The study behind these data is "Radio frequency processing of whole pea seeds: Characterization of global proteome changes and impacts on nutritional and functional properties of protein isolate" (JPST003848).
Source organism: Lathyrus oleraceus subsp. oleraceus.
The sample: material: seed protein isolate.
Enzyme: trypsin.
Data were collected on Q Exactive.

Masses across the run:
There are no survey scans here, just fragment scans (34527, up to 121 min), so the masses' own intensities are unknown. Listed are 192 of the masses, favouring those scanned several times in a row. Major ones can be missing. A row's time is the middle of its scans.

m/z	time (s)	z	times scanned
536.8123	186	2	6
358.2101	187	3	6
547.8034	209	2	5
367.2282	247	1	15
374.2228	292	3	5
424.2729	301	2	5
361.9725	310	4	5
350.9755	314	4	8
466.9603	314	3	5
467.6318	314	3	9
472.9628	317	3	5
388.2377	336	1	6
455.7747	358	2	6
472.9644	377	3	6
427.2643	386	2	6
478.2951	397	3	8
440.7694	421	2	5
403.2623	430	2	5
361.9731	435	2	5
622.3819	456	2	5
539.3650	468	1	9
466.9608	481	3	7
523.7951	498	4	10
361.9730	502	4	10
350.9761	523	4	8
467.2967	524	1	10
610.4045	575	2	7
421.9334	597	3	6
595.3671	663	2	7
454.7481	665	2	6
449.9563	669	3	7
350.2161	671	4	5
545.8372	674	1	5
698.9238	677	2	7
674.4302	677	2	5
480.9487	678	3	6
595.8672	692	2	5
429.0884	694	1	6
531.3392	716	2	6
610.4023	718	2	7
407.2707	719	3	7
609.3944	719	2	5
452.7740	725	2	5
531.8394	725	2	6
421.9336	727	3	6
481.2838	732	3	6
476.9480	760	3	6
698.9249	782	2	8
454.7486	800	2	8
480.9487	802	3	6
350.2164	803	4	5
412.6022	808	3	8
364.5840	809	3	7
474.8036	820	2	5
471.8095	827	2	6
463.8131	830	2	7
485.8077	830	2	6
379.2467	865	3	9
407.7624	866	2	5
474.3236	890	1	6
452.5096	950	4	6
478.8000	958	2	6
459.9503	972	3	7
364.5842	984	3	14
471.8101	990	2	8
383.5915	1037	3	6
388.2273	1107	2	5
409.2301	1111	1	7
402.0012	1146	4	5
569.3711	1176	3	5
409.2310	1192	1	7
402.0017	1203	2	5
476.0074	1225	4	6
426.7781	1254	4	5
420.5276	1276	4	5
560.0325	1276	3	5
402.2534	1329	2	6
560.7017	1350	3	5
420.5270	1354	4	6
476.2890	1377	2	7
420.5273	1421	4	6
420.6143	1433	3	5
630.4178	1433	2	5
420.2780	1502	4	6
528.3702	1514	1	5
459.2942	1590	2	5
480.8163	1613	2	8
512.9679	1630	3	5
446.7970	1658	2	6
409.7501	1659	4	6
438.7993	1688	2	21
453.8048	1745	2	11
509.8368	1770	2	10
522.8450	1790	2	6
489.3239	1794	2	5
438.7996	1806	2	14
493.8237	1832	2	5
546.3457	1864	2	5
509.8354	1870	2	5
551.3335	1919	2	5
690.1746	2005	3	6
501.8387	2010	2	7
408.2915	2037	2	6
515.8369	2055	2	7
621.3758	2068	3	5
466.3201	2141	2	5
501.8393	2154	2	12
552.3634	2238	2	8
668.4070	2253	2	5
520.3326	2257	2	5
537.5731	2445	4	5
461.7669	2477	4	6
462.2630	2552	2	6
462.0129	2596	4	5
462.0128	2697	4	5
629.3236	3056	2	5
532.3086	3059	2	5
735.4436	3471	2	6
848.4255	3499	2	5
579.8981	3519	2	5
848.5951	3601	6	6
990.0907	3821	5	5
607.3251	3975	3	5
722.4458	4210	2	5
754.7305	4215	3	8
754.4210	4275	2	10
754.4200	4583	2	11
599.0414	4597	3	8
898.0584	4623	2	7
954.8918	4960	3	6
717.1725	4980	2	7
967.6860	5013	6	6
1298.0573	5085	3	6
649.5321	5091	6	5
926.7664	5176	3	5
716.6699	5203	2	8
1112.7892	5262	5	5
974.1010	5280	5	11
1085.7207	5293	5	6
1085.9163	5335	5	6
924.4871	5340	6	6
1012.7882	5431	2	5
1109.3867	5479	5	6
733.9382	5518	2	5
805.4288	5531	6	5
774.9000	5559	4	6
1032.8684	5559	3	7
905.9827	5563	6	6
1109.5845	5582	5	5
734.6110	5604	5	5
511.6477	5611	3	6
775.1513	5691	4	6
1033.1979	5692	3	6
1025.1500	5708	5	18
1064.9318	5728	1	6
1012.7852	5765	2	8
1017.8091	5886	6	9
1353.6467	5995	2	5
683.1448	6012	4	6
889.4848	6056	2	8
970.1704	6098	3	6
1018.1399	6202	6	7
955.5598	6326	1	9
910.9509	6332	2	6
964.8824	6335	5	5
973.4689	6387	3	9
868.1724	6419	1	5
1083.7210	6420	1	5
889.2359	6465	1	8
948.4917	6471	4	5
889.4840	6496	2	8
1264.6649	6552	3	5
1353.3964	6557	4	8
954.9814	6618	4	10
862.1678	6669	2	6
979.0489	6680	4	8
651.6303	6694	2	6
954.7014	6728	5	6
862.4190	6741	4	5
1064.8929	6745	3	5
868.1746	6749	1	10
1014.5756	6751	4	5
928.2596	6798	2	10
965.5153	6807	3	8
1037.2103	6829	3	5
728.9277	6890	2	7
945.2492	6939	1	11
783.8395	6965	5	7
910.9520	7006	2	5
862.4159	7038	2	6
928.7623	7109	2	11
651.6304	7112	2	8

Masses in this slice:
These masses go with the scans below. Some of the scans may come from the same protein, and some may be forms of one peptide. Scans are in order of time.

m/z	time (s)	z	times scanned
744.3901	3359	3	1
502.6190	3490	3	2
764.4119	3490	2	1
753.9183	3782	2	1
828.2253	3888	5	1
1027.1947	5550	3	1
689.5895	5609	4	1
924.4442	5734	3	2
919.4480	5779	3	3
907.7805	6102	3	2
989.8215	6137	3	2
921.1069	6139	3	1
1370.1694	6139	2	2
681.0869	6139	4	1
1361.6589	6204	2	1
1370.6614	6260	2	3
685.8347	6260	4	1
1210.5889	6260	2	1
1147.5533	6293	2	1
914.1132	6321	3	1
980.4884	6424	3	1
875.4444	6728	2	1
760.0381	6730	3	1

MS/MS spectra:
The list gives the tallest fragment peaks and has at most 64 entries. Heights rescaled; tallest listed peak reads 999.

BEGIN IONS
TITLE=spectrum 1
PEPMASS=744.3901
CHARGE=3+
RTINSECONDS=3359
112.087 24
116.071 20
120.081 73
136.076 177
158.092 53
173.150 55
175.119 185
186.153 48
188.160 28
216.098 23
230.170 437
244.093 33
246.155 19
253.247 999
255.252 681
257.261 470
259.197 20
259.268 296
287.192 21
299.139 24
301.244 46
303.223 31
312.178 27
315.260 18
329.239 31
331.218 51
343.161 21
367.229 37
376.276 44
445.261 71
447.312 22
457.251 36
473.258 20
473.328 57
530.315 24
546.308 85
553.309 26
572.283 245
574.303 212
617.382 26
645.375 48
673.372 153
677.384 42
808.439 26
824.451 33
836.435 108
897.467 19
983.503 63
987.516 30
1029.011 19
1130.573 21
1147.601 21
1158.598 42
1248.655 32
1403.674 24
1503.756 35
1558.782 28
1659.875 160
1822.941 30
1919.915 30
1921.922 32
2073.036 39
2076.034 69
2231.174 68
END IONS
Call: (+229.16)-TNEVYFFK(+229.16)GDYYAR (prob. 0.99)
Peak annotations: immonium R-NH3 (112.087), immonium F (120.081), immonium Y (136.076), y1-NH3 (158.092), y1 (175.119), cleaved tag (230.170), y2 (246.155), a1 (303.223), b1 (331.218), internal NEV (343.161), b2 (445.261), internal K(+229.16)GD (530.315), a3 (546.308), y4 (572.283), b3 (574.303), a4 (645.375), b4 (673.372), internal FK(+229.16)GD (677.384), a5 (808.439), b5 (836.435), b6 (983.503), b7 (1130.573), y8 (1248.655), y10 (1558.782), b10 (1659.875), b11 (1822.941)

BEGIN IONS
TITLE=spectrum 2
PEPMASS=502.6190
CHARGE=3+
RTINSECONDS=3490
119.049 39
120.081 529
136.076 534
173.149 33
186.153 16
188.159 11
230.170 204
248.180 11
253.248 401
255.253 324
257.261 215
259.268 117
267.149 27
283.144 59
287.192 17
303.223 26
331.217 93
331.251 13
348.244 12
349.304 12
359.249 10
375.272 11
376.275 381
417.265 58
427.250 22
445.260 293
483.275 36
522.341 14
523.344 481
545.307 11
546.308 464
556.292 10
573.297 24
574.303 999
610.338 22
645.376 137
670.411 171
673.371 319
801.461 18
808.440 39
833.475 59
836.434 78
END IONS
Relative to scan 1, the neutral mass is about 725.31 Da lighter. Shared peaks include scan 1's b1, b2, b3, b4 and b5. Shifted by that mass: that scan's y8 to 523.344 (y2 here), y10 to 833.475 (y4 here).
Call: (+229.16)-TNEVYFFK(+229.16) (prob. 0.99)
Peak annotations: immonium F (120.081), immonium Y (136.076), cleaved tag (230.170), a1 (303.223), b1 (331.217), y1-NH3 (359.249), y1 (376.275), a2 (417.265), b2-H2O (427.250), b2 (445.260), y2 (523.344), a3 (546.308), b3-H2O (556.292), b3 (574.303), a4 (645.376), y3 (670.411), b4 (673.371), a5 (808.440), y4 (833.475), b5 (836.434)

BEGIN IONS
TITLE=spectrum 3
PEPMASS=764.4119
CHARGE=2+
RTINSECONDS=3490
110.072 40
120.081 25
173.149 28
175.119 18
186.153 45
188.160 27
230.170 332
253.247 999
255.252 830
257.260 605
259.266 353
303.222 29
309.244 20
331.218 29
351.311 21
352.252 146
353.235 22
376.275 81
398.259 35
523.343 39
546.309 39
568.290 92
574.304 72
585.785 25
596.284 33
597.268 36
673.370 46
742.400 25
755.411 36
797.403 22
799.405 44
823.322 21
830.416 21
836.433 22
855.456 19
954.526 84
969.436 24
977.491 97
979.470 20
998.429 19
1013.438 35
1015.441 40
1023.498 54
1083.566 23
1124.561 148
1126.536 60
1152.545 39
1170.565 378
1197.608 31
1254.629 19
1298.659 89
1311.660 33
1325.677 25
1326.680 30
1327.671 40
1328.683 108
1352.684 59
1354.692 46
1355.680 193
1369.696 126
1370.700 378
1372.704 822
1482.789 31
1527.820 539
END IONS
Call: unidentified

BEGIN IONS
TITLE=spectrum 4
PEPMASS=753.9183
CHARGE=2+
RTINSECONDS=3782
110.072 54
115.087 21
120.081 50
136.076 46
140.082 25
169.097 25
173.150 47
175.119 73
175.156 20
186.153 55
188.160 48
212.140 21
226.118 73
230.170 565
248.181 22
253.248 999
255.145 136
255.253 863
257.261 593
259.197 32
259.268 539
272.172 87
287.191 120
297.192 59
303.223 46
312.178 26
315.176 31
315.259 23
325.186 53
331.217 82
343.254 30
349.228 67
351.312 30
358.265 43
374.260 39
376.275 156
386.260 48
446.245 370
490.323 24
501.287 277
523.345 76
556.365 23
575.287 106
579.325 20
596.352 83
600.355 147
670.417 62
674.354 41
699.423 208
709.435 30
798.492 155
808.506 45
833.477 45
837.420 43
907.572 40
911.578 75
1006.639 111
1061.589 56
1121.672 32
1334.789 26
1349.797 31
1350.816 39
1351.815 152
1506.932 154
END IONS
Against scan 2, this peptide measures about 0.99 Da heavier. Recurring here: that scan's b1, y1, y2, y3 and y4. Moved by the same mass: scan 2's b2 to 446.245, b3 to 575.287, b4 to 674.354, b5 to 837.420.
Call: (+229.16)-TN(+0.98)EVYFFK(+229.16) (prob. 0.99)
Peak annotations: immonium F (120.081), immonium Y (136.076), cleaved tag (230.170), a1 (303.223), b1 (331.217), y1-H2O (358.265), y1 (376.275), b2 (446.245), y2 (523.345), b3 (575.287), y3 (670.417), b4 (674.354), y4 (833.477), b5 (837.420), y6 (1061.589)

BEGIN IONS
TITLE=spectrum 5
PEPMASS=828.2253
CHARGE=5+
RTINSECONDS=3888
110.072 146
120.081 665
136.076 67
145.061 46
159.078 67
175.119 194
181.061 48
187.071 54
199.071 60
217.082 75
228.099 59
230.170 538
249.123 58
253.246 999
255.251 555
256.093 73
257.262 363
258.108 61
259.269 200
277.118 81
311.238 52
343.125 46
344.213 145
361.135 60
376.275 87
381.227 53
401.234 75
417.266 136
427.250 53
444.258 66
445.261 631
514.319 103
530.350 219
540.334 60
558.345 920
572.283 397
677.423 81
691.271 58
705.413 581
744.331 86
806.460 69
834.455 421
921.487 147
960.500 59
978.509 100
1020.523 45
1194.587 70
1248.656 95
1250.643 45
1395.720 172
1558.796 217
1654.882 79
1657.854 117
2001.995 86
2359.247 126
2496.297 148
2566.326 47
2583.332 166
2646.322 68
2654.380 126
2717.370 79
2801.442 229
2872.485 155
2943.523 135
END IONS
Relative to scan 1, the neutral mass is about 1905.94 Da heavier. The peaks in common include scan 1's y1, y4, y8 and y10.
Call: (+229.16)-NTIFESGTDAAFASHK(+229.16)TNEVYFFK(+229.16)GDYYAR (prob. 0.99)
Peak annotations: immonium H (110.072), immonium F (120.081), immonium Y (136.076), internal SG (145.061), internal GT (159.078), y1 (175.119), internal DA (187.071), internal ES-H2O (199.071), internal ES (217.082), cleaved tag (230.170), internal FE-CO (249.123), internal DAA (258.108), internal FE (277.118), b1 (344.213), internal SGTD (361.135), a2 (417.266), b2-H2O (427.250), b2 (445.261), a3 (530.350), b3-H2O (540.334), b3 (558.345), y4 (572.283), a4 (677.423), b4 (705.413), y6 (744.331), a5 (806.460), b5 (834.455), b6 (921.487), b7-H2O (960.500), b7 (978.509), b9 (1194.587), y8 (1248.656), y9 (1395.720), y10 (1558.796), y11 (1657.854), y14 (2001.995), y15 (2359.247), y16 (2496.297), y17-NH3 (2566.326), y17 (2583.332), y18 (2654.380), y19 (2801.442), y20 (2872.485), y21 (2943.523)

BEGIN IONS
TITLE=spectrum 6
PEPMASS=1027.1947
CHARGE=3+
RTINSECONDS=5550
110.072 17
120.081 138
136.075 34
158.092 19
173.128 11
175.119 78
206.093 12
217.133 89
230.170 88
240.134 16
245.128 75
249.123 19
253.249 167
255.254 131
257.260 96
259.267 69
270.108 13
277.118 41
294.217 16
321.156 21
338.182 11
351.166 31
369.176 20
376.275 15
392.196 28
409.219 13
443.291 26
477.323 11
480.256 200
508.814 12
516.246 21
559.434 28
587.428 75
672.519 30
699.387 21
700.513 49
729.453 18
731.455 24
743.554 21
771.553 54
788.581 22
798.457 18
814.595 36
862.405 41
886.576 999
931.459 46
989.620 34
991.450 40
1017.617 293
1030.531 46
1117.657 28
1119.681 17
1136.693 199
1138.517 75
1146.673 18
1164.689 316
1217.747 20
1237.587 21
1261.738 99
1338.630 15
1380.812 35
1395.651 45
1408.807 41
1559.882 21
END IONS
Call: (+229.16)-K(+229.16)IADMFPFFEGTVFEN(-17.03)GIDAAYR (prob. 0.70)
Peak annotations: immonium F (120.081), immonium Y (136.075), y1-NH3 (158.092), y1 (175.119), internal FP-CO (217.133), cleaved tag (230.170), internal FP (245.128), internal FE-CO (249.123), internal FE (277.118), b1²⁺ (294.217), y2-NH3 (321.156), y2 (338.182), y3-NH3 (392.196), y3 (409.219), y4 (480.256), a1 (559.434), b1 (587.428), a2 (672.519), b2 (700.513), a3 (743.554), b3 (771.553), y8 (862.405), b4 (886.576), a5 (989.620), y9 (991.450), b5 (1017.617), a6 (1136.693), y10 (1138.517), b6-H2O (1146.673), b6 (1164.689), y11 (1237.587), b7 (1261.738), y12 (1338.630), a8 (1380.812), y13 (1395.651), b8 (1408.807)

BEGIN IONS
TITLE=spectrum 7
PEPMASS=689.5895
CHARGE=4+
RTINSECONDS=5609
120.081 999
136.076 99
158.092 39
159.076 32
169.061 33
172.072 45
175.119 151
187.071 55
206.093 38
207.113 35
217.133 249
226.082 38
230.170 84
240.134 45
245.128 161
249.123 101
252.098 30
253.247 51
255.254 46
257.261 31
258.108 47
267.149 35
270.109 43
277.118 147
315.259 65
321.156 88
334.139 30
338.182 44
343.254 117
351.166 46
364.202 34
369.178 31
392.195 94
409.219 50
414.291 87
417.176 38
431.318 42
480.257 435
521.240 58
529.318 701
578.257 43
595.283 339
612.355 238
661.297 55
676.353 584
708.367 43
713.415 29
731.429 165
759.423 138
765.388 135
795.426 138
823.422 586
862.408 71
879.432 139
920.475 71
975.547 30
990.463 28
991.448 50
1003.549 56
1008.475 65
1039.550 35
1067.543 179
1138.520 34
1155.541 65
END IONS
Call: (+229.16)-IADM(+15.99)FPFFEGTVFENGIDAAYR (prob. 0.99)
Peak annotations: immonium F (120.081), immonium Y (136.076), y1-NH3 (158.092), internal GT (159.076), internal NG (172.072), y1 (175.119), internal AD (187.071), internal FP-CO (217.133), cleaved tag (230.170), internal FP (245.128), internal FE-CO (249.123), internal DAA (258.108), internal FE (277.118), a1 (315.259), y2-NH3 (321.156), internal FEG (334.139), y2 (338.182), b1 (343.254), y3-NH3 (392.195), y3 (409.219), b2 (414.291), y4 (480.257), internal PFFE (521.240), b3 (529.318), y5-NH3 (578.257), y5 (595.283), b4-CH4SO (612.355), b4 (676.353), y6 (708.367), b5-CH4SO (759.423), y7 (765.388), a5 (795.426), b5 (823.422), y8-NH3 (862.408), y8 (879.432), b6 (920.475), y9-H2O (990.463), y9-NH3 (991.448), b7-CH4SO (1003.549), y9 (1008.475), a7 (1039.550), b7 (1067.543), y10-NH3 (1138.520), y10 (1155.541)

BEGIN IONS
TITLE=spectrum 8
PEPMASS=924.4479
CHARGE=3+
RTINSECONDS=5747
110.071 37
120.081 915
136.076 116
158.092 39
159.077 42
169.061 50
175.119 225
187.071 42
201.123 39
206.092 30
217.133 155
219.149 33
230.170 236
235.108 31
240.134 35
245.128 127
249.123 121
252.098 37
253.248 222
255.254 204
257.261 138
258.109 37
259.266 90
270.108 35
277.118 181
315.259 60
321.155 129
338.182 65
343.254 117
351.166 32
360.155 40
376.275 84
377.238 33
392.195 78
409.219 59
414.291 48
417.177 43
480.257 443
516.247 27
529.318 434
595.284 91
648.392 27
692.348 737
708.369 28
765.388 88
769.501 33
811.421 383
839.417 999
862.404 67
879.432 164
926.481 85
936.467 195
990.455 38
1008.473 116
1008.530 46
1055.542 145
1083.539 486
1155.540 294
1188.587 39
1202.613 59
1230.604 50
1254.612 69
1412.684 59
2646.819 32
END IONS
Against scan 7, this peptide measures about 15.99 Da heavier. Shared peaks include that scan's y3, y4, y5, y6, y7, y8, y9 and y10. Moved by the same mass: scan 7's b4 to 692.348, b5 to 839.417, b6 to 936.467, b7 to 1083.539.
Call: (+229.16)-IADM(+31.99)FPFFEGTVFENGIDAAYR (prob. 0.90)
Peak annotations: immonium F (120.081), immonium Y (136.076), y1-NH3 (158.092), internal GT (159.077), y1 (175.119), internal AD (187.071), internal TV (201.123), internal FP-CO (217.133), cleaved tag (230.170), internal AY (235.108), internal FP (245.128), internal FE-CO (249.123), internal DAA (258.109), internal FE (277.118), a1 (315.259), y2-NH3 (321.155), y2 (338.182), b1 (343.254), y3-NH3 (392.195), y3 (409.219), b2 (414.291), y4 (480.257), b3 (529.318), y5 (595.284), b4 (692.348), y6 (708.369), y7 (765.388), a5 (811.421), b5 (839.417), y8-NH3 (862.404), y8 (879.432), b6 (936.467), y9-H2O (990.455), y9 (1008.473), a7 (1055.542), b7 (1083.539), y10 (1155.540), a8 (1202.613), b8 (1230.604), y11 (1254.612), y13 (1412.684)

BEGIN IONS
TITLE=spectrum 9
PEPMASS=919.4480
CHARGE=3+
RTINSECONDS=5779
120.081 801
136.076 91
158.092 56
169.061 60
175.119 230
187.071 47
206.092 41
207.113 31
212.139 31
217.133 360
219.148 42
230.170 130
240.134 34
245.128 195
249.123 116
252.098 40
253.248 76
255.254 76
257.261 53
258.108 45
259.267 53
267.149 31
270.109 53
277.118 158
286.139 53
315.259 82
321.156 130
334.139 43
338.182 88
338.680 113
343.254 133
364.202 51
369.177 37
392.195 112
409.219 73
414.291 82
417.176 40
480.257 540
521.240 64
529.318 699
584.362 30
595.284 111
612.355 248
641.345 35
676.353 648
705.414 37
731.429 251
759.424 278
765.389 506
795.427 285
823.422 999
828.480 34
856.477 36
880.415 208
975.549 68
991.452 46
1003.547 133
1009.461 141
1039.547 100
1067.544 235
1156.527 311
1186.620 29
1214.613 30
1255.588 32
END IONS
Compared with scan 7, this peptide measures about 0.99 Da heavier. Shared peaks include scan 7's b5, b7, y1, y2, y3, y4, y5 and y7. Moved by the same mass: scan 7's y8 to 880.415, y9 to 1009.461, y10 to 1156.527.
Call: (+229.16)-IADM(+15.99)FPFFEGTVFEN(+0.98)GIDAAYR (prob. 0.99)
Peak annotations: immonium F (120.081), immonium Y (136.076), y1-NH3 (158.092), y1 (175.119), internal AD (187.071), internal FP-CO (217.133), cleaved tag (230.170), internal FP (245.128), internal FE-CO (249.123), internal DAA (258.108), internal FE (277.118), internal N(+0.98)GI (286.139), a1 (315.259), y2-NH3 (321.156), internal FEG (334.139), y2 (338.182), b1 (343.254), y3-NH3 (392.195), y3 (409.219), b2 (414.291), y4 (480.257), internal PFFE (521.240), b3 (529.318), y5 (595.284), b4-CH4SO (612.355), b4 (676.353), b5-CH4SO (759.424), y7 (765.389), a5 (795.427), b5 (823.422), b6-CH4SO (856.477), y8 (880.415), y9-H2O (991.452), b7-CH4SO (1003.547), y9 (1009.461), a7 (1039.547), b7 (1067.544), y10 (1156.527), a8 (1186.620), b8 (1214.613), y11 (1255.588)

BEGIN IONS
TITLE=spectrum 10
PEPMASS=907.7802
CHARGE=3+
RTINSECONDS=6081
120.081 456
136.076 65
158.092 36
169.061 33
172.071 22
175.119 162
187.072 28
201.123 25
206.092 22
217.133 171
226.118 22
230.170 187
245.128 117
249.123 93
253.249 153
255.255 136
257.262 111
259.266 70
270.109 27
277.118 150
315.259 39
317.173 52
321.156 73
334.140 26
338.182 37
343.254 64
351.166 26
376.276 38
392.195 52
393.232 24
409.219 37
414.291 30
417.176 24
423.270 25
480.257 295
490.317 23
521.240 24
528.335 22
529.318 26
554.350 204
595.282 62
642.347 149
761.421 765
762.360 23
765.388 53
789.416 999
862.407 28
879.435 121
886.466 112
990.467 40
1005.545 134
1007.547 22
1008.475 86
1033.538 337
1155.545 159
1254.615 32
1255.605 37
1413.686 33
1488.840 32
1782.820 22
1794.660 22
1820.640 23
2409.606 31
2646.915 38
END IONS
Call: (+229.16)-IAD(-18.01)MFPFFEGTVFENGIDAAYR (prob. 0.45)
Peak annotations: immonium F (120.081), immonium Y (136.076), y1-NH3 (158.092), internal AD(-18.01) (169.061), internal NG (172.071), y1 (175.119), internal EG (187.072), internal TV (201.123), internal FP-CO (217.133), cleaved tag (230.170), internal FP (245.128), internal FE-CO (249.123), internal FE (277.118), a1 (315.259), y2-NH3 (321.156), internal FEG (334.140), y2 (338.182), b1 (343.254), y3-NH3 (392.195), y3 (409.219), b2 (414.291), y4 (480.257), internal PFFE (521.240), y5 (595.282), b4 (642.347), a5 (761.421), y14-H2O²⁺ (762.360), y7 (765.388), b5 (789.416), y8-NH3 (862.407), y8 (879.435), b6 (886.466), y9-H2O (990.467), a7 (1005.545), y9 (1008.475), b7 (1033.538), y10 (1155.545), y11 (1254.615)

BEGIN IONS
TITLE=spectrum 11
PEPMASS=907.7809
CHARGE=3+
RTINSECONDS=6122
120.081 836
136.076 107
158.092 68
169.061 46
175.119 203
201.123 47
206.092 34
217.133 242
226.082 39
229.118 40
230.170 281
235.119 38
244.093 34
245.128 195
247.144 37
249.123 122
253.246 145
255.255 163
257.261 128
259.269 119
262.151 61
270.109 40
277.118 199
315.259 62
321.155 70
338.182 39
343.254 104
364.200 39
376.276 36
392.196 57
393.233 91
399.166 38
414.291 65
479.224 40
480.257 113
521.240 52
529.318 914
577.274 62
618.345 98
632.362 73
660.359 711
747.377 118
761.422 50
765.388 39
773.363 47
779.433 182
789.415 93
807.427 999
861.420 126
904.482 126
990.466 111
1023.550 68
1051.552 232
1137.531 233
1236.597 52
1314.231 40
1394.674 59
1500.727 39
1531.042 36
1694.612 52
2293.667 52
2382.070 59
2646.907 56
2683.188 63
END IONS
Relative to scan 7, this peptide measures about 34.01 Da lighter. Recurring here: scan 7's b1, b2, b3, y1, y2 and y4.
Call: (+229.16)-IADMFPFFEGTVFENGID(-18.01)AAYR (prob. 0.90)
Peak annotations: immonium F (120.081), immonium Y (136.076), y1-NH3 (158.092), internal D(-18.01)A (169.061), y1 (175.119), internal TV (201.123), internal FP-CO (217.133), internal EN-H2O (226.082), cleaved tag (230.170), internal EN (244.093), internal FP (245.128), internal VF (247.144), internal FE-CO (249.123), internal FE (277.118), a1 (315.259), y2-NH3 (321.155), y2 (338.182), b1 (343.254), y3-NH3 (392.196), b2 (414.291), y4 (480.257), internal PFFE (521.240), b3 (529.318), y5 (577.274), a4 (632.362), b4 (660.359), y7 (747.377), a5 (779.433), b5-H2O (789.415), b5 (807.427), y8 (861.420), b6 (904.482), y9 (990.466), a7 (1023.550), b7 (1051.552), y10 (1137.531), y11 (1236.597), y13 (1394.674)

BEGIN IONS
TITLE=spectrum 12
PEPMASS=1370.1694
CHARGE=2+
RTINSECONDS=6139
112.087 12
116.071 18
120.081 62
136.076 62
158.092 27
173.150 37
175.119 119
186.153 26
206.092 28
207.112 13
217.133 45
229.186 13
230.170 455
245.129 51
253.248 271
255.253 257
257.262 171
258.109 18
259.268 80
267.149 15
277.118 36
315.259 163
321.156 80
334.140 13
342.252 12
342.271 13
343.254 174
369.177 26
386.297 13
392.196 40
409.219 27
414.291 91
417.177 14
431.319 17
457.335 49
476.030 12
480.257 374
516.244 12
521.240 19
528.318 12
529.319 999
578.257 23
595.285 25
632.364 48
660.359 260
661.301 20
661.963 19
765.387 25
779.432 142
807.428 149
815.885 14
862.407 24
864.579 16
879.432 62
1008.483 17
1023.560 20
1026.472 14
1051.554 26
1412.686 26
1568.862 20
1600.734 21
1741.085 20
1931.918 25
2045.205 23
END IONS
Compared with scan 7, this peptide measures about 16.00 Da lighter. Shared peaks include that scan's b3, y1, y3, y4, y5, y7, y8 and y9. Shifted by that mass: scan 7's b4 to 660.359, b5 to 807.428, b7 to 1051.554.
Call: (+229.16)-IADMFPFFEGTVFENGIDAAYR (prob. 0.99)
Peak annotations: immonium R-NH3 (112.087), immonium F (120.081), immonium Y (136.076), y1-NH3 (158.092), y1 (175.119), internal FP-CO (217.133), cleaved tag (230.170), internal FP (245.129), internal DAA (258.109), internal FE (277.118), a1 (315.259), y2-NH3 (321.156), internal FEG (334.140), b1 (343.254), a2 (386.297), y3-NH3 (392.196), y3 (409.219), b2 (414.291), y4 (480.257), internal PFFE (521.240), b3 (529.319), y5-NH3 (578.257), y5 (595.285), a4 (632.364), b4 (660.359), y7 (765.387), a5 (779.432), b5 (807.428), y8-NH3 (862.407), y8 (879.432), y9 (1008.483), a7 (1023.560), b7 (1051.554), y13 (1412.686)

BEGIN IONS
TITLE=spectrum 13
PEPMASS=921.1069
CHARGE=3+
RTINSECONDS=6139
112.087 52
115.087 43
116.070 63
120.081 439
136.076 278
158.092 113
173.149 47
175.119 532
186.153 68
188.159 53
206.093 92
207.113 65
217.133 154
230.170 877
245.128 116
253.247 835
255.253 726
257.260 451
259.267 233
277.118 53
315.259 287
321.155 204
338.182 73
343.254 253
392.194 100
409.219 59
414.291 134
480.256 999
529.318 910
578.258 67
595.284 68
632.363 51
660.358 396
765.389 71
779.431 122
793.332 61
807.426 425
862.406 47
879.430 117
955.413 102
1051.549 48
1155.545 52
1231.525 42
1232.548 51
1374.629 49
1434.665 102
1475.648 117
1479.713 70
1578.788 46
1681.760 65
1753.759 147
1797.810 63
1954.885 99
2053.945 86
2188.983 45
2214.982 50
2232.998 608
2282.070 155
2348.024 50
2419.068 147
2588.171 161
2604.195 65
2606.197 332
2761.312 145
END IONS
Relative to scan 12, the neutral mass is about 21.97 Da heavier. Recurring here: that scan's b5, b7, y1, y3, y4, y5, y7 and y8.
Call: (+229.16)-IADMFPFFEGTVFENGIDAAYR plus a sodium ion in place of a proton (+21.982 Da), site not determined (prob. 0.90)
Peak annotations: immonium R-NH3 (112.087), immonium F (120.081), immonium Y (136.076), y1-NH3 (158.092), y1 (175.119), internal FP-CO (217.133), cleaved tag (230.170), internal FP (245.128), internal FE (277.118), a1 (315.259), y2-NH3 (321.155), y2 (338.182), b1 (343.254), y3-NH3 (392.194), y3 (409.219), b2 (414.291), y4 (480.256), b3 (529.318), y5-NH3 (578.258), y5 (595.284), a4 (632.363), b4 (660.358), y7 (765.389), a5 (779.431), b5 (807.426), y8-NH3 (862.406), y8 (879.430), b7 (1051.549), y10 (1155.545), y17 (1954.885), b16 (2053.945), y19-H2O (2214.982), y19 (2232.998), b18 (2282.070), y20 (2348.024), y21 (2419.068), parent (2761.312)

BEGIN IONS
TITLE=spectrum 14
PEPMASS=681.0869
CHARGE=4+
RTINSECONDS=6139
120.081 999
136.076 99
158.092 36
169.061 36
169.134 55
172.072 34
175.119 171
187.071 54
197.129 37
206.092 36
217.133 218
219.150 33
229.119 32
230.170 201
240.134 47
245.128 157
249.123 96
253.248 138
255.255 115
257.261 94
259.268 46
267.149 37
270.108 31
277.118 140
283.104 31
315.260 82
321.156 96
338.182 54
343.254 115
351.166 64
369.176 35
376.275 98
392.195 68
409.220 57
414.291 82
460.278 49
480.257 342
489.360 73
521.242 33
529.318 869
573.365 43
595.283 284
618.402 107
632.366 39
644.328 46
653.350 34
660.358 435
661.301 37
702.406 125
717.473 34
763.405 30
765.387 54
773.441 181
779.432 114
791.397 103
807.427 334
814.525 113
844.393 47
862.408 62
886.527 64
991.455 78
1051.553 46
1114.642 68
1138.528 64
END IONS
Call: (+229.16)-IADMFPFFEGT(-18.01)VFENGIDAAYR (prob. 0.50); else (+229.16)-IADMFPFFE(-18.01)GTVFENGIDAAYR (prob. 0.35)
Localization is not certain.
Peak annotations for the leading candidate: immonium F (120.081), immonium Y (136.076), y1-NH3 (158.092), internal NG (172.072), y1 (175.119), internal AD (187.071), internal FP-CO (217.133), internal ID (229.119), cleaved tag (230.170), internal GT(-18.01)V (240.134), internal FP (245.128), internal FE-CO (249.123), internal EGT(-18.01) (270.108), internal FE (277.118), a1 (315.260), y2-NH3 (321.156), y2 (338.182), b1 (343.254), internal EGT(-18.01)V (369.176), y3-NH3 (392.195), y3 (409.220), b2 (414.291), y4 (480.257), internal PFFE (521.242), b3 (529.318), y5 (595.283), a4 (632.366), b4 (660.358), internal PFFEGT(-18.01) (661.301), y7 (765.387), a5 (779.432), b5 (807.427), y8-NH3 (862.408), y9-NH3 (991.455), b7 (1051.553)

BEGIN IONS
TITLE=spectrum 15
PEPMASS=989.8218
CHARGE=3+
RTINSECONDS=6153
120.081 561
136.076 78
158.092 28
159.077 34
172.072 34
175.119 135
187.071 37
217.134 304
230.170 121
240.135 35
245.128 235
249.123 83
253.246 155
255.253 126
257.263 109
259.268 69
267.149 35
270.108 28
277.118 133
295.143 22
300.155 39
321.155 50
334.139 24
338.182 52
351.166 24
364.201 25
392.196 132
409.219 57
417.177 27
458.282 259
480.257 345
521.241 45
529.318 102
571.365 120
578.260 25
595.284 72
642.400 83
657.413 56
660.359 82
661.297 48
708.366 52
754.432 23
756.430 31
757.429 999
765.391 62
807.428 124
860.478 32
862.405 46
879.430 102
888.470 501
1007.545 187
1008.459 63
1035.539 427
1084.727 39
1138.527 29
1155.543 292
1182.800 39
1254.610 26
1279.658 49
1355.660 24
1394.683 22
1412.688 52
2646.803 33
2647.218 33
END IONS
Relative to scan 12, this peptide measures about 228.12 Da heavier. Recurring here: scan 12's y1, y3, y4, y5, y7, y8 and y13. Shifted by that mass: scan 12's b1 to 571.365 (b2 here), b2 to 642.400 (b3 here), b3 to 757.429 (b4 here), b4 to 888.470 (b5 here), b5 to 1035.539 (b6 here).
Call: (+229.16)-K(+100.02)IADMFPFFEGTVFENGIDAAYR (prob. 0.90)
Peak annotations: immonium F (120.081), immonium Y (136.076), y1-NH3 (158.092), internal GT (159.077), internal NG (172.072), y1 (175.119), internal AD (187.071), internal FP-CO (217.134), cleaved tag (230.170), internal FP (245.128), internal FE-CO (249.123), internal FF-CO (267.149), internal FE (277.118), internal FF (295.143), internal IAD (300.155), y2-NH3 (321.155), internal FEG (334.139), y2 (338.182), y3-NH3 (392.196), y3 (409.219), b1 (458.282), y4 (480.257), internal PFFE (521.241), b2 (571.365), y5-NH3 (578.260), y5 (595.284), b3 (642.400), y6 (708.366), b4 (757.429), y7 (765.391), a5 (860.478), y8-NH3 (862.405), y8 (879.430), b5 (888.470), a6 (1007.545), b6 (1035.539), y10 (1155.543), y11 (1254.610), b8 (1279.658), y12 (1355.660), y13 (1412.688)

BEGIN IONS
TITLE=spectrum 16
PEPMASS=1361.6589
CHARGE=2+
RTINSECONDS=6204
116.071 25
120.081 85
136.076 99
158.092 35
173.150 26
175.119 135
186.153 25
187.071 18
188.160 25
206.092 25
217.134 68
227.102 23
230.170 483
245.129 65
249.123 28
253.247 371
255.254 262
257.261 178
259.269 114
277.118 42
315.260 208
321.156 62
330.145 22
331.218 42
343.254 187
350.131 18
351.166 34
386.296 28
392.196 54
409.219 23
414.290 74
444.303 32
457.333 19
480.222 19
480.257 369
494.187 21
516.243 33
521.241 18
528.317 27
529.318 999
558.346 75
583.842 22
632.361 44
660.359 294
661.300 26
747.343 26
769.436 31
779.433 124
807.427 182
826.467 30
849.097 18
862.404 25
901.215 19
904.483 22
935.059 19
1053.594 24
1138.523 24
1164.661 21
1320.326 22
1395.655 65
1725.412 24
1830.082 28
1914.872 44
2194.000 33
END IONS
Against scan 12, the neutral mass is about 17.02 Da lighter. The peaks in common include that scan's b1, b2, b3, b4, b5, y1, y3 and y4. Shifted by that mass: scan 12's y8 to 862.404, y13 to 1395.655.
Call: (+229.16)-IADMFPFFEGTVFEN(-17.03)GIDAAYR (prob. 0.70)
Peak annotations: immonium F (120.081), immonium Y (136.076), y1-NH3 (158.092), y1 (175.119), internal AD (187.071), internal FP-CO (217.134), cleaved tag (230.170), internal FP (245.129), internal FE-CO (249.123), internal FE (277.118), a1 (315.260), y2-NH3 (321.156), b1 (343.254), a2 (386.296), y3-NH3 (392.196), y3 (409.219), b2 (414.290), y4 (480.257), internal PFFE (521.241), b3 (529.318), a4 (632.361), b4 (660.359), a5 (779.433), b5 (807.427), y8 (862.404), b6 (904.483), y10 (1138.523), y13 (1395.655), y19 (2194.000)

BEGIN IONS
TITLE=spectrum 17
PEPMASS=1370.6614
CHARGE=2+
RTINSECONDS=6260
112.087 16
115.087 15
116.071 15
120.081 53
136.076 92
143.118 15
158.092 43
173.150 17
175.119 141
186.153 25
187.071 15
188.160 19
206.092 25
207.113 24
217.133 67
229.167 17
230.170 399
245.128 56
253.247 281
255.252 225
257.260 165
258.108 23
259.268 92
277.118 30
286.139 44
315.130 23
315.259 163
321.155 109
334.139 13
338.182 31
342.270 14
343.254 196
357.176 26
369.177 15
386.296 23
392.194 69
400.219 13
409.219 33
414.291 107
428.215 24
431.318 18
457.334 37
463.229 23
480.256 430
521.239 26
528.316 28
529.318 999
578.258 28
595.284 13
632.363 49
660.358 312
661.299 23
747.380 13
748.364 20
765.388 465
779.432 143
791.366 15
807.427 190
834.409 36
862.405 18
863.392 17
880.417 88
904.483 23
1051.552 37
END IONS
Against scan 12, this peptide measures about 0.98 Da heavier. Recurring here: scan 12's b4, b5, b7, y1, y3, y4, y5 and y7. Shifted by that mass: scan 12's y8 to 880.417.
Call: (+229.16)-IADMFPFFEGTVFEN(+0.98)GIDAAYR (prob. 0.99)
Peak annotations: immonium R-NH3 (112.087), immonium F (120.081), immonium Y (136.076), y1-NH3 (158.092), y1 (175.119), internal AD (187.071), internal FP-CO (217.133), cleaved tag (230.170), internal FP (245.128), internal DAA (258.108), internal FE (277.118), internal N(+0.98)GI (286.139), a1 (315.259), y2-NH3 (321.155), internal FEG (334.139), y2 (338.182), b1 (343.254), internal GIDA (357.176), a2 (386.296), y3-NH3 (392.194), y3 (409.219), b2 (414.291), y4-NH3 (463.229), y4 (480.256), internal PFFE (521.239), b3 (529.318), y5-NH3 (578.258), y5 (595.284), a4 (632.363), b4 (660.358), y7-H2O (747.380), y7-NH3 (748.364), y7 (765.388), a5 (779.432), b5 (807.427), y8-H2O (862.405), y8-NH3 (863.392), y8 (880.417), b6 (904.483), b7 (1051.552)

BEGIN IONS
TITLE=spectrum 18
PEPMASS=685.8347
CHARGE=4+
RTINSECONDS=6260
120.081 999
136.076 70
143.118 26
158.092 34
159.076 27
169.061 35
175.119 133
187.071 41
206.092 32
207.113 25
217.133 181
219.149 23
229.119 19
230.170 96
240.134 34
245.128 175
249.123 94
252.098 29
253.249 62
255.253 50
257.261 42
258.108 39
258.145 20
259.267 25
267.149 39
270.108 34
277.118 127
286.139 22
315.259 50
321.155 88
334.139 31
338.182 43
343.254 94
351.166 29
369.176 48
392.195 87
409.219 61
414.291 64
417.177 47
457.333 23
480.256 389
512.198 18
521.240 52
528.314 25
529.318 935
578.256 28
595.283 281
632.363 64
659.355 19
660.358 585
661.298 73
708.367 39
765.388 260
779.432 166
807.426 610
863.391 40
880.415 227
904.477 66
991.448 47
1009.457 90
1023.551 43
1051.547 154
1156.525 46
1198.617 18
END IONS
Same neutral mass as scan 17, in a different charge state and at about the same time. The peaks in common include that scan's b7, y1, y2, y3, y4, y5, y7 and y8.
Call: (+229.16)-IADMFPFFEGTVFEN(+0.98)GIDAAYR (prob. 0.99)
Peak annotations: immonium F (120.081), immonium Y (136.076), y1-NH3 (158.092), internal GT (159.076), y1 (175.119), internal AD (187.071), internal FP-CO (217.133), internal ID (229.119), cleaved tag (230.170), internal GTV-H2O (240.134), internal FP (245.128), internal FE-CO (249.123), internal DAA (258.108), internal GTV (258.145), internal FE (277.118), internal N(+0.98)GI (286.139), a1 (315.259), y2-NH3 (321.155), internal FEG (334.139), y2 (338.182), b1 (343.254), y3-NH3 (392.195), y3 (409.219), b2 (414.291), y4 (480.256), internal PFFE (521.240), b3 (529.318), y5-NH3 (578.256), y5 (595.283), a4 (632.363), b4 (660.358), y6 (708.367), y7 (765.388), a5 (779.432), b5 (807.426), y8-NH3 (863.391), y8 (880.415), b6 (904.477), y9-H2O (991.448), y9 (1009.457), a7 (1023.551), b7 (1051.547), y10 (1156.525), b8 (1198.617)

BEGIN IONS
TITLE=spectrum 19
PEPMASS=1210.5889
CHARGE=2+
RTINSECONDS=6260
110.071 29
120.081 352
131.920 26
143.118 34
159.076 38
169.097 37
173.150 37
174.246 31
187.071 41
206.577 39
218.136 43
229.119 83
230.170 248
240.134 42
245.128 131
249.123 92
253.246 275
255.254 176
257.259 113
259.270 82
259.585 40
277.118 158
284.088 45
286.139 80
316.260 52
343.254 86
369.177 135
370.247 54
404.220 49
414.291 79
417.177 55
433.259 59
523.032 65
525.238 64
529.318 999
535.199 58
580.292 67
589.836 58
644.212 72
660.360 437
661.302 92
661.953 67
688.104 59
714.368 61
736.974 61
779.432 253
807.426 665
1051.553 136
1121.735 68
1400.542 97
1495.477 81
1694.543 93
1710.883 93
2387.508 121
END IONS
Relative to scan 12, the neutral mass is about 319.16 Da lighter. The peaks in common include scan 12's b1, b2, b3, b4, b5 and b7.
Call: (+229.16)-IADMFPFFEGTVFENGIDAA (prob. 0.85)
Peak annotations: immonium F (120.081), internal GT (159.076), internal AD (187.071), internal ID (229.119), cleaved tag (230.170), internal FP (245.128), internal FE-CO (249.123), internal FE (277.118), internal GID (286.139), b1 (343.254), b2 (414.291), b3 (529.318), b4 (660.360), a5 (779.432), b5 (807.426), b7 (1051.553)

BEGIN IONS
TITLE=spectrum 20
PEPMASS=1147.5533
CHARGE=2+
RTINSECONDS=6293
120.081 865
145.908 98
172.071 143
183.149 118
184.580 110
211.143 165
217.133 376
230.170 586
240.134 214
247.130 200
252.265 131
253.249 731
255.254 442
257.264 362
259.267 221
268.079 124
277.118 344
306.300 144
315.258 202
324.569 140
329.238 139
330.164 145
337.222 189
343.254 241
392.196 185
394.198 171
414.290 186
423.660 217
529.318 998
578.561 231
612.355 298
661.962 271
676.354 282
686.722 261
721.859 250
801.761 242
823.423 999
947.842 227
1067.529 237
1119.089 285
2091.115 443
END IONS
Compared with scan 7, this peptide measures about 461.24 Da lighter. Shared peaks include scan 7's b1, b2, b3, b4 and b5. Shifted by that mass: scan 7's y6 to 247.130 (y2 here).
Call: (+229.16)-IADM(+15.99)FPFFEGTVFENGID (prob. 0.80)
Peak annotations: immonium F (120.081), cleaved tag (230.170), y2 (247.130), a1 (315.258), b1 (343.254), internal FPF (392.196), b2 (414.290), b3 (529.318), b4-CH4SO (612.355), b4 (676.354), b5 (823.423)

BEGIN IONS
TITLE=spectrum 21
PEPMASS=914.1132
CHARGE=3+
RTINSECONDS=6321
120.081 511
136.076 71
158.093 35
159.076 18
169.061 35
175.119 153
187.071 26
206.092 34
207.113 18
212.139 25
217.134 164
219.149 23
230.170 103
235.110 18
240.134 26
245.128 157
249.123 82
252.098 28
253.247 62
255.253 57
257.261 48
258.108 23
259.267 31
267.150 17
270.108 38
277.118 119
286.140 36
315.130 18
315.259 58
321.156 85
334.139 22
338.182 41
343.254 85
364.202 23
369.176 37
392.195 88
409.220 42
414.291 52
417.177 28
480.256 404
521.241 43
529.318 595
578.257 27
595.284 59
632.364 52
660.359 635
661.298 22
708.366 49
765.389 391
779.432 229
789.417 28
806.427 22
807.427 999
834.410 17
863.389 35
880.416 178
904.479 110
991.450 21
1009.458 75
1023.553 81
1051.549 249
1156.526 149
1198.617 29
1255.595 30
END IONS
The same neutral mass as scan 18, at another charge. Shared peaks include that scan's y3, y4, y5, y6, y7, y8, y9 and y10.
Call: (+229.16)-IADMFPFFEGTVFEN(+0.98)GIDAAYR (prob. 0.99)
Peak annotations: immonium F (120.081), immonium Y (136.076), y1-NH3 (158.093), internal GT (159.076), y1 (175.119), internal AD (187.071), internal AY-CO (207.113), internal FP-CO (217.134), cleaved tag (230.170), internal AY (235.110), internal FP (245.128), internal FE-CO (249.123), internal DAA (258.108), internal FE (277.118), internal N(+0.98)GI (286.140), a1 (315.259), y2-NH3 (321.156), internal FEG (334.139), y2 (338.182), b1 (343.254), y3-NH3 (392.195), y3 (409.220), b2 (414.291), y4 (480.256), internal PFFE (521.241), b3 (529.318), y5-NH3 (578.257), y5 (595.284), a4 (632.364), b4 (660.359), y6 (708.366), y7 (765.389), a5 (779.432), b5-H2O (789.417), b5 (807.427), y8-NH3 (863.389), y8 (880.416), b6 (904.479), y9-H2O (991.450), y9 (1009.458), a7 (1023.553), b7 (1051.549), y10 (1156.526), b8 (1198.617), y11 (1255.595)

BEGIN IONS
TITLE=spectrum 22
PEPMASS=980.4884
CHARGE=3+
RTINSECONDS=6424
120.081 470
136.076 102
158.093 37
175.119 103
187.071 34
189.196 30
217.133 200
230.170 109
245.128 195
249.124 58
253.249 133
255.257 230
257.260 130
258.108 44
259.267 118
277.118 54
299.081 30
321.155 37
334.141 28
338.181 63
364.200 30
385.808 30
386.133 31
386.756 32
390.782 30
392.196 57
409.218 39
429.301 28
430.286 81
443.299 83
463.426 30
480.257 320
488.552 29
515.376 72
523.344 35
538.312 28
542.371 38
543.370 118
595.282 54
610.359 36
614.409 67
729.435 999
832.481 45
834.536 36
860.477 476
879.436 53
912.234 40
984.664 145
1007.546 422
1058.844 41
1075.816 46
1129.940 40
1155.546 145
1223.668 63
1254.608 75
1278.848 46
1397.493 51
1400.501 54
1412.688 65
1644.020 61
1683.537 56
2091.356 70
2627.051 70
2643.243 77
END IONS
Against scan 15, the neutral mass is about 28.00 Da lighter. Shared peaks include scan 15's y2, y3, y4, y5, y8, y10, y11 and y13. Shifted by that mass: scan 15's b1 to 430.286, b2 to 543.370, b3 to 614.409, b4 to 729.435, b5 to 860.477.
Call: (+229.16)-K(+72.02)IADMFPFFEGTVFENGIDAAYR (prob. 0.75)
Peak annotations: immonium F (120.081), immonium Y (136.076), y1-NH3 (158.093), y1 (175.119), internal AD (187.071), internal FP-CO (217.133), cleaved tag (230.170), internal FP (245.128), internal FE-CO (249.124), internal DAA (258.108), internal FE (277.118), y2-NH3 (321.155), internal FEG (334.141), y2 (338.181), y3-NH3 (392.196), y3 (409.218), b1 (430.286), y4 (480.257), a2 (515.376), b2 (543.370), y5 (595.282), b3 (614.409), b4 (729.435), a5 (832.481), b5 (860.477), y8 (879.436), b6 (1007.546), y10 (1155.546), y11 (1254.608), y13 (1412.688)

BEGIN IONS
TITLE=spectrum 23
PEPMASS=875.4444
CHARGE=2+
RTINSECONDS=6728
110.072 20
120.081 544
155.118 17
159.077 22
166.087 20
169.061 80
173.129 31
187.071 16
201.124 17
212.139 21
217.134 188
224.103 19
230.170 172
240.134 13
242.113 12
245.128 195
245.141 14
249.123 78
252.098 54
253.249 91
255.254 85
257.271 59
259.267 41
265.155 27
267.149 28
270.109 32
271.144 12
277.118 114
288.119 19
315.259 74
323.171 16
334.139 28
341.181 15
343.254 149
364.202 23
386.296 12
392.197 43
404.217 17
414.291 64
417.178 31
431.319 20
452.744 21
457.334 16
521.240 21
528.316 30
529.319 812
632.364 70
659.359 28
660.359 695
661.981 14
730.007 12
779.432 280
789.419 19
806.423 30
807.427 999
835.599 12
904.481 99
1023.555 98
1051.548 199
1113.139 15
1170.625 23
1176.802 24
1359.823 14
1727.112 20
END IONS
Compared with scan 19, the neutral mass is about 670.29 Da lighter. Recurring here: that scan's b1, b2, b3, b4, b5 and b7.
Call: (+229.16)-IADMFPFFEGTVF (prob. 0.99)
Peak annotations: immonium F (120.081), internal GT (159.077), y1 (166.087), internal TV-CO (173.129), internal AD (187.071), internal TV (201.124), internal FP-CO (217.134), cleaved tag (230.170), internal FP (245.128), internal FE-CO (249.123), y2 (265.155), internal EGT-H2O (270.109), internal FE (277.118), internal EGT (288.119), a1 (315.259), internal FEG (334.139), b1 (343.254), a2 (386.296), internal FPF (392.197), b2 (414.291), internal PFFE (521.240), b3 (529.319), a4 (632.364), b4 (660.359), a5 (779.432), b5-H2O (789.419), b5 (807.427), b6 (904.481), a7 (1023.555), b7 (1051.548)

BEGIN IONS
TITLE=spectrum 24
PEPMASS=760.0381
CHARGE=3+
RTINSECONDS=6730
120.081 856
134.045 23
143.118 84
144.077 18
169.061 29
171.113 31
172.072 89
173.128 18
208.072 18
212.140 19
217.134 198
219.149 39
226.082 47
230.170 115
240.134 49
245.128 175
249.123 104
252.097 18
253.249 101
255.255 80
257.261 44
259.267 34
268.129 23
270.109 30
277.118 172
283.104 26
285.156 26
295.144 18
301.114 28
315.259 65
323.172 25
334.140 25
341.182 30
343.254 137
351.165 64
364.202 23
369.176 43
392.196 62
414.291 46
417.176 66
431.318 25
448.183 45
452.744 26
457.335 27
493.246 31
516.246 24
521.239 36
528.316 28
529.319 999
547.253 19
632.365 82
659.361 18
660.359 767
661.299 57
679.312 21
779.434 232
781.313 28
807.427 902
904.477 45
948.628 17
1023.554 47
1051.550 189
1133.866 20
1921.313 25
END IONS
Against scan 19, this peptide measures about 142.07 Da lighter. Shared peaks include scan 19's b1, b2, b3, b4, b5 and b7.
Call: (+229.16)-IADMFPFFEGTVFENGID (prob. 0.90)
Peak annotations: immonium F (120.081), y1 (134.045), internal GI-CO (143.118), internal NG-CO (144.077), internal GI (171.113), internal NG (172.072), internal FP-CO (217.134), cleaved tag (230.170), internal FP (245.128), internal FE-CO (249.123), internal FE (277.118), internal ENG-H2O (283.104), internal NGI (285.156), internal FF (295.144), internal ENG (301.114), a1 (315.259), internal FEG (334.140), b1 (343.254), internal FPF (392.196), b2 (414.291), internal FENG (448.183), internal PFFE (521.239), b3 (529.319), a4 (632.365), b4 (660.359), internal PFFEGT (679.312), a5 (779.434), b5 (807.427), b6 (904.477), a7 (1023.554), b7 (1051.550)

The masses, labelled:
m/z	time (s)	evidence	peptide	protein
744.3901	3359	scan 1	(+229.16)-TNEVYFFK(+229.16)GDYYAR	Albumin-2 (P08688)
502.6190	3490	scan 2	(+229.16)-TNEVYFFK(+229.16)	Albumin-2 (P08688)
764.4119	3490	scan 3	unlabelled	-
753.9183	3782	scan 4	(+229.16)-TN(+0.98)EVYFFK(+229.16)	Albumin-2 (P08688)
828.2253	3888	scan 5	(+229.16)-NTIFESGTDAAFASHK(+229.16)TNEVYFFK(+229.16)GDYYAR	Albumin-2 (P08688)
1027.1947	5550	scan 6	(+229.16)-K(+229.16)IADMFPFFEGTVFEN(-17.03)GIDAAYR (uncertain)	Albumin-2 (P08688), if the peptide is right
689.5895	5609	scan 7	(+229.16)-IADM(+15.99)FPFFEGTVFENGIDAAYR	Albumin-2 (P08688)
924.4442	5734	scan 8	(+229.16)-IADM(+31.99)FPFFEGTVFENGIDAAYR	Albumin-2 (P08688)
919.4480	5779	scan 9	(+229.16)-IADM(+15.99)FPFFEGTVFEN(+0.98)GIDAAYR	Albumin-2 (P08688)
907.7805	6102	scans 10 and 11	(+229.16)-IADMFPFFEGTVFENGID(-18.01)AAYR	Albumin-2 (P08688)
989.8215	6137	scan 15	(+229.16)-K(+100.02)IADMFPFFEGTVFENGIDAAYR	Albumin-2 (P08688)
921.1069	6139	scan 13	(+229.16)-IADMFPFFEGTVFENGIDAAYR and a sodium ion in place of a proton (+21.982 Da), position not fixed by the fragments	Albumin-2 (P08688)
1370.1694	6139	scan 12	(+229.16)-IADMFPFFEGTVFENGIDAAYR	Albumin-2 (P08688)
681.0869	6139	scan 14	(+229.16)-IADMFPFFEGT(-18.01)VFENGIDAAYR (site uncertain)	Albumin-2 (P08688)
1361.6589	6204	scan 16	(+229.16)-IADMFPFFEGTVFEN(-17.03)GIDAAYR (uncertain)	Albumin-2 (P08688), if the peptide is right
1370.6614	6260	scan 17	(+229.16)-IADMFPFFEGTVFEN(+0.98)GIDAAYR	Albumin-2 (P08688)
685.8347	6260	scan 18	(+229.16)-IADMFPFFEGTVFEN(+0.98)GIDAAYR	Albumin-2 (P08688)
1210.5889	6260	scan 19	(+229.16)-IADMFPFFEGTVFENGIDAA	Albumin-2 (P08688)
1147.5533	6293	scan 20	(+229.16)-IADM(+15.99)FPFFEGTVFENGID (uncertain)	Albumin-2 (P08688), if the peptide is right
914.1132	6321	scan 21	(+229.16)-IADMFPFFEGTVFEN(+0.98)GIDAAYR	Albumin-2 (P08688)
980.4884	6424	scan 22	(+229.16)-K(+72.02)IADMFPFFEGTVFENGIDAAYR (uncertain)	Albumin-2 (P08688), if the peptide is right
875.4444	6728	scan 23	(+229.16)-IADMFPFFEGTVF	Albumin-2 (P08688)
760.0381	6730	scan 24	(+229.16)-IADMFPFFEGTVFENGID	Albumin-2 (P08688)

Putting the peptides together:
- Scans 1, 2, 4, 5, 7, 8, 9, 11, 12, 13, 14, 15, 17, 18, 19, 21, 23 and 24: 8 peptides of Albumin-2 (P08688). These scans cover residues 104-126 and 168-197 of its 231 residues. Scans 6, 10, 16, 20 and 22 may belong here too.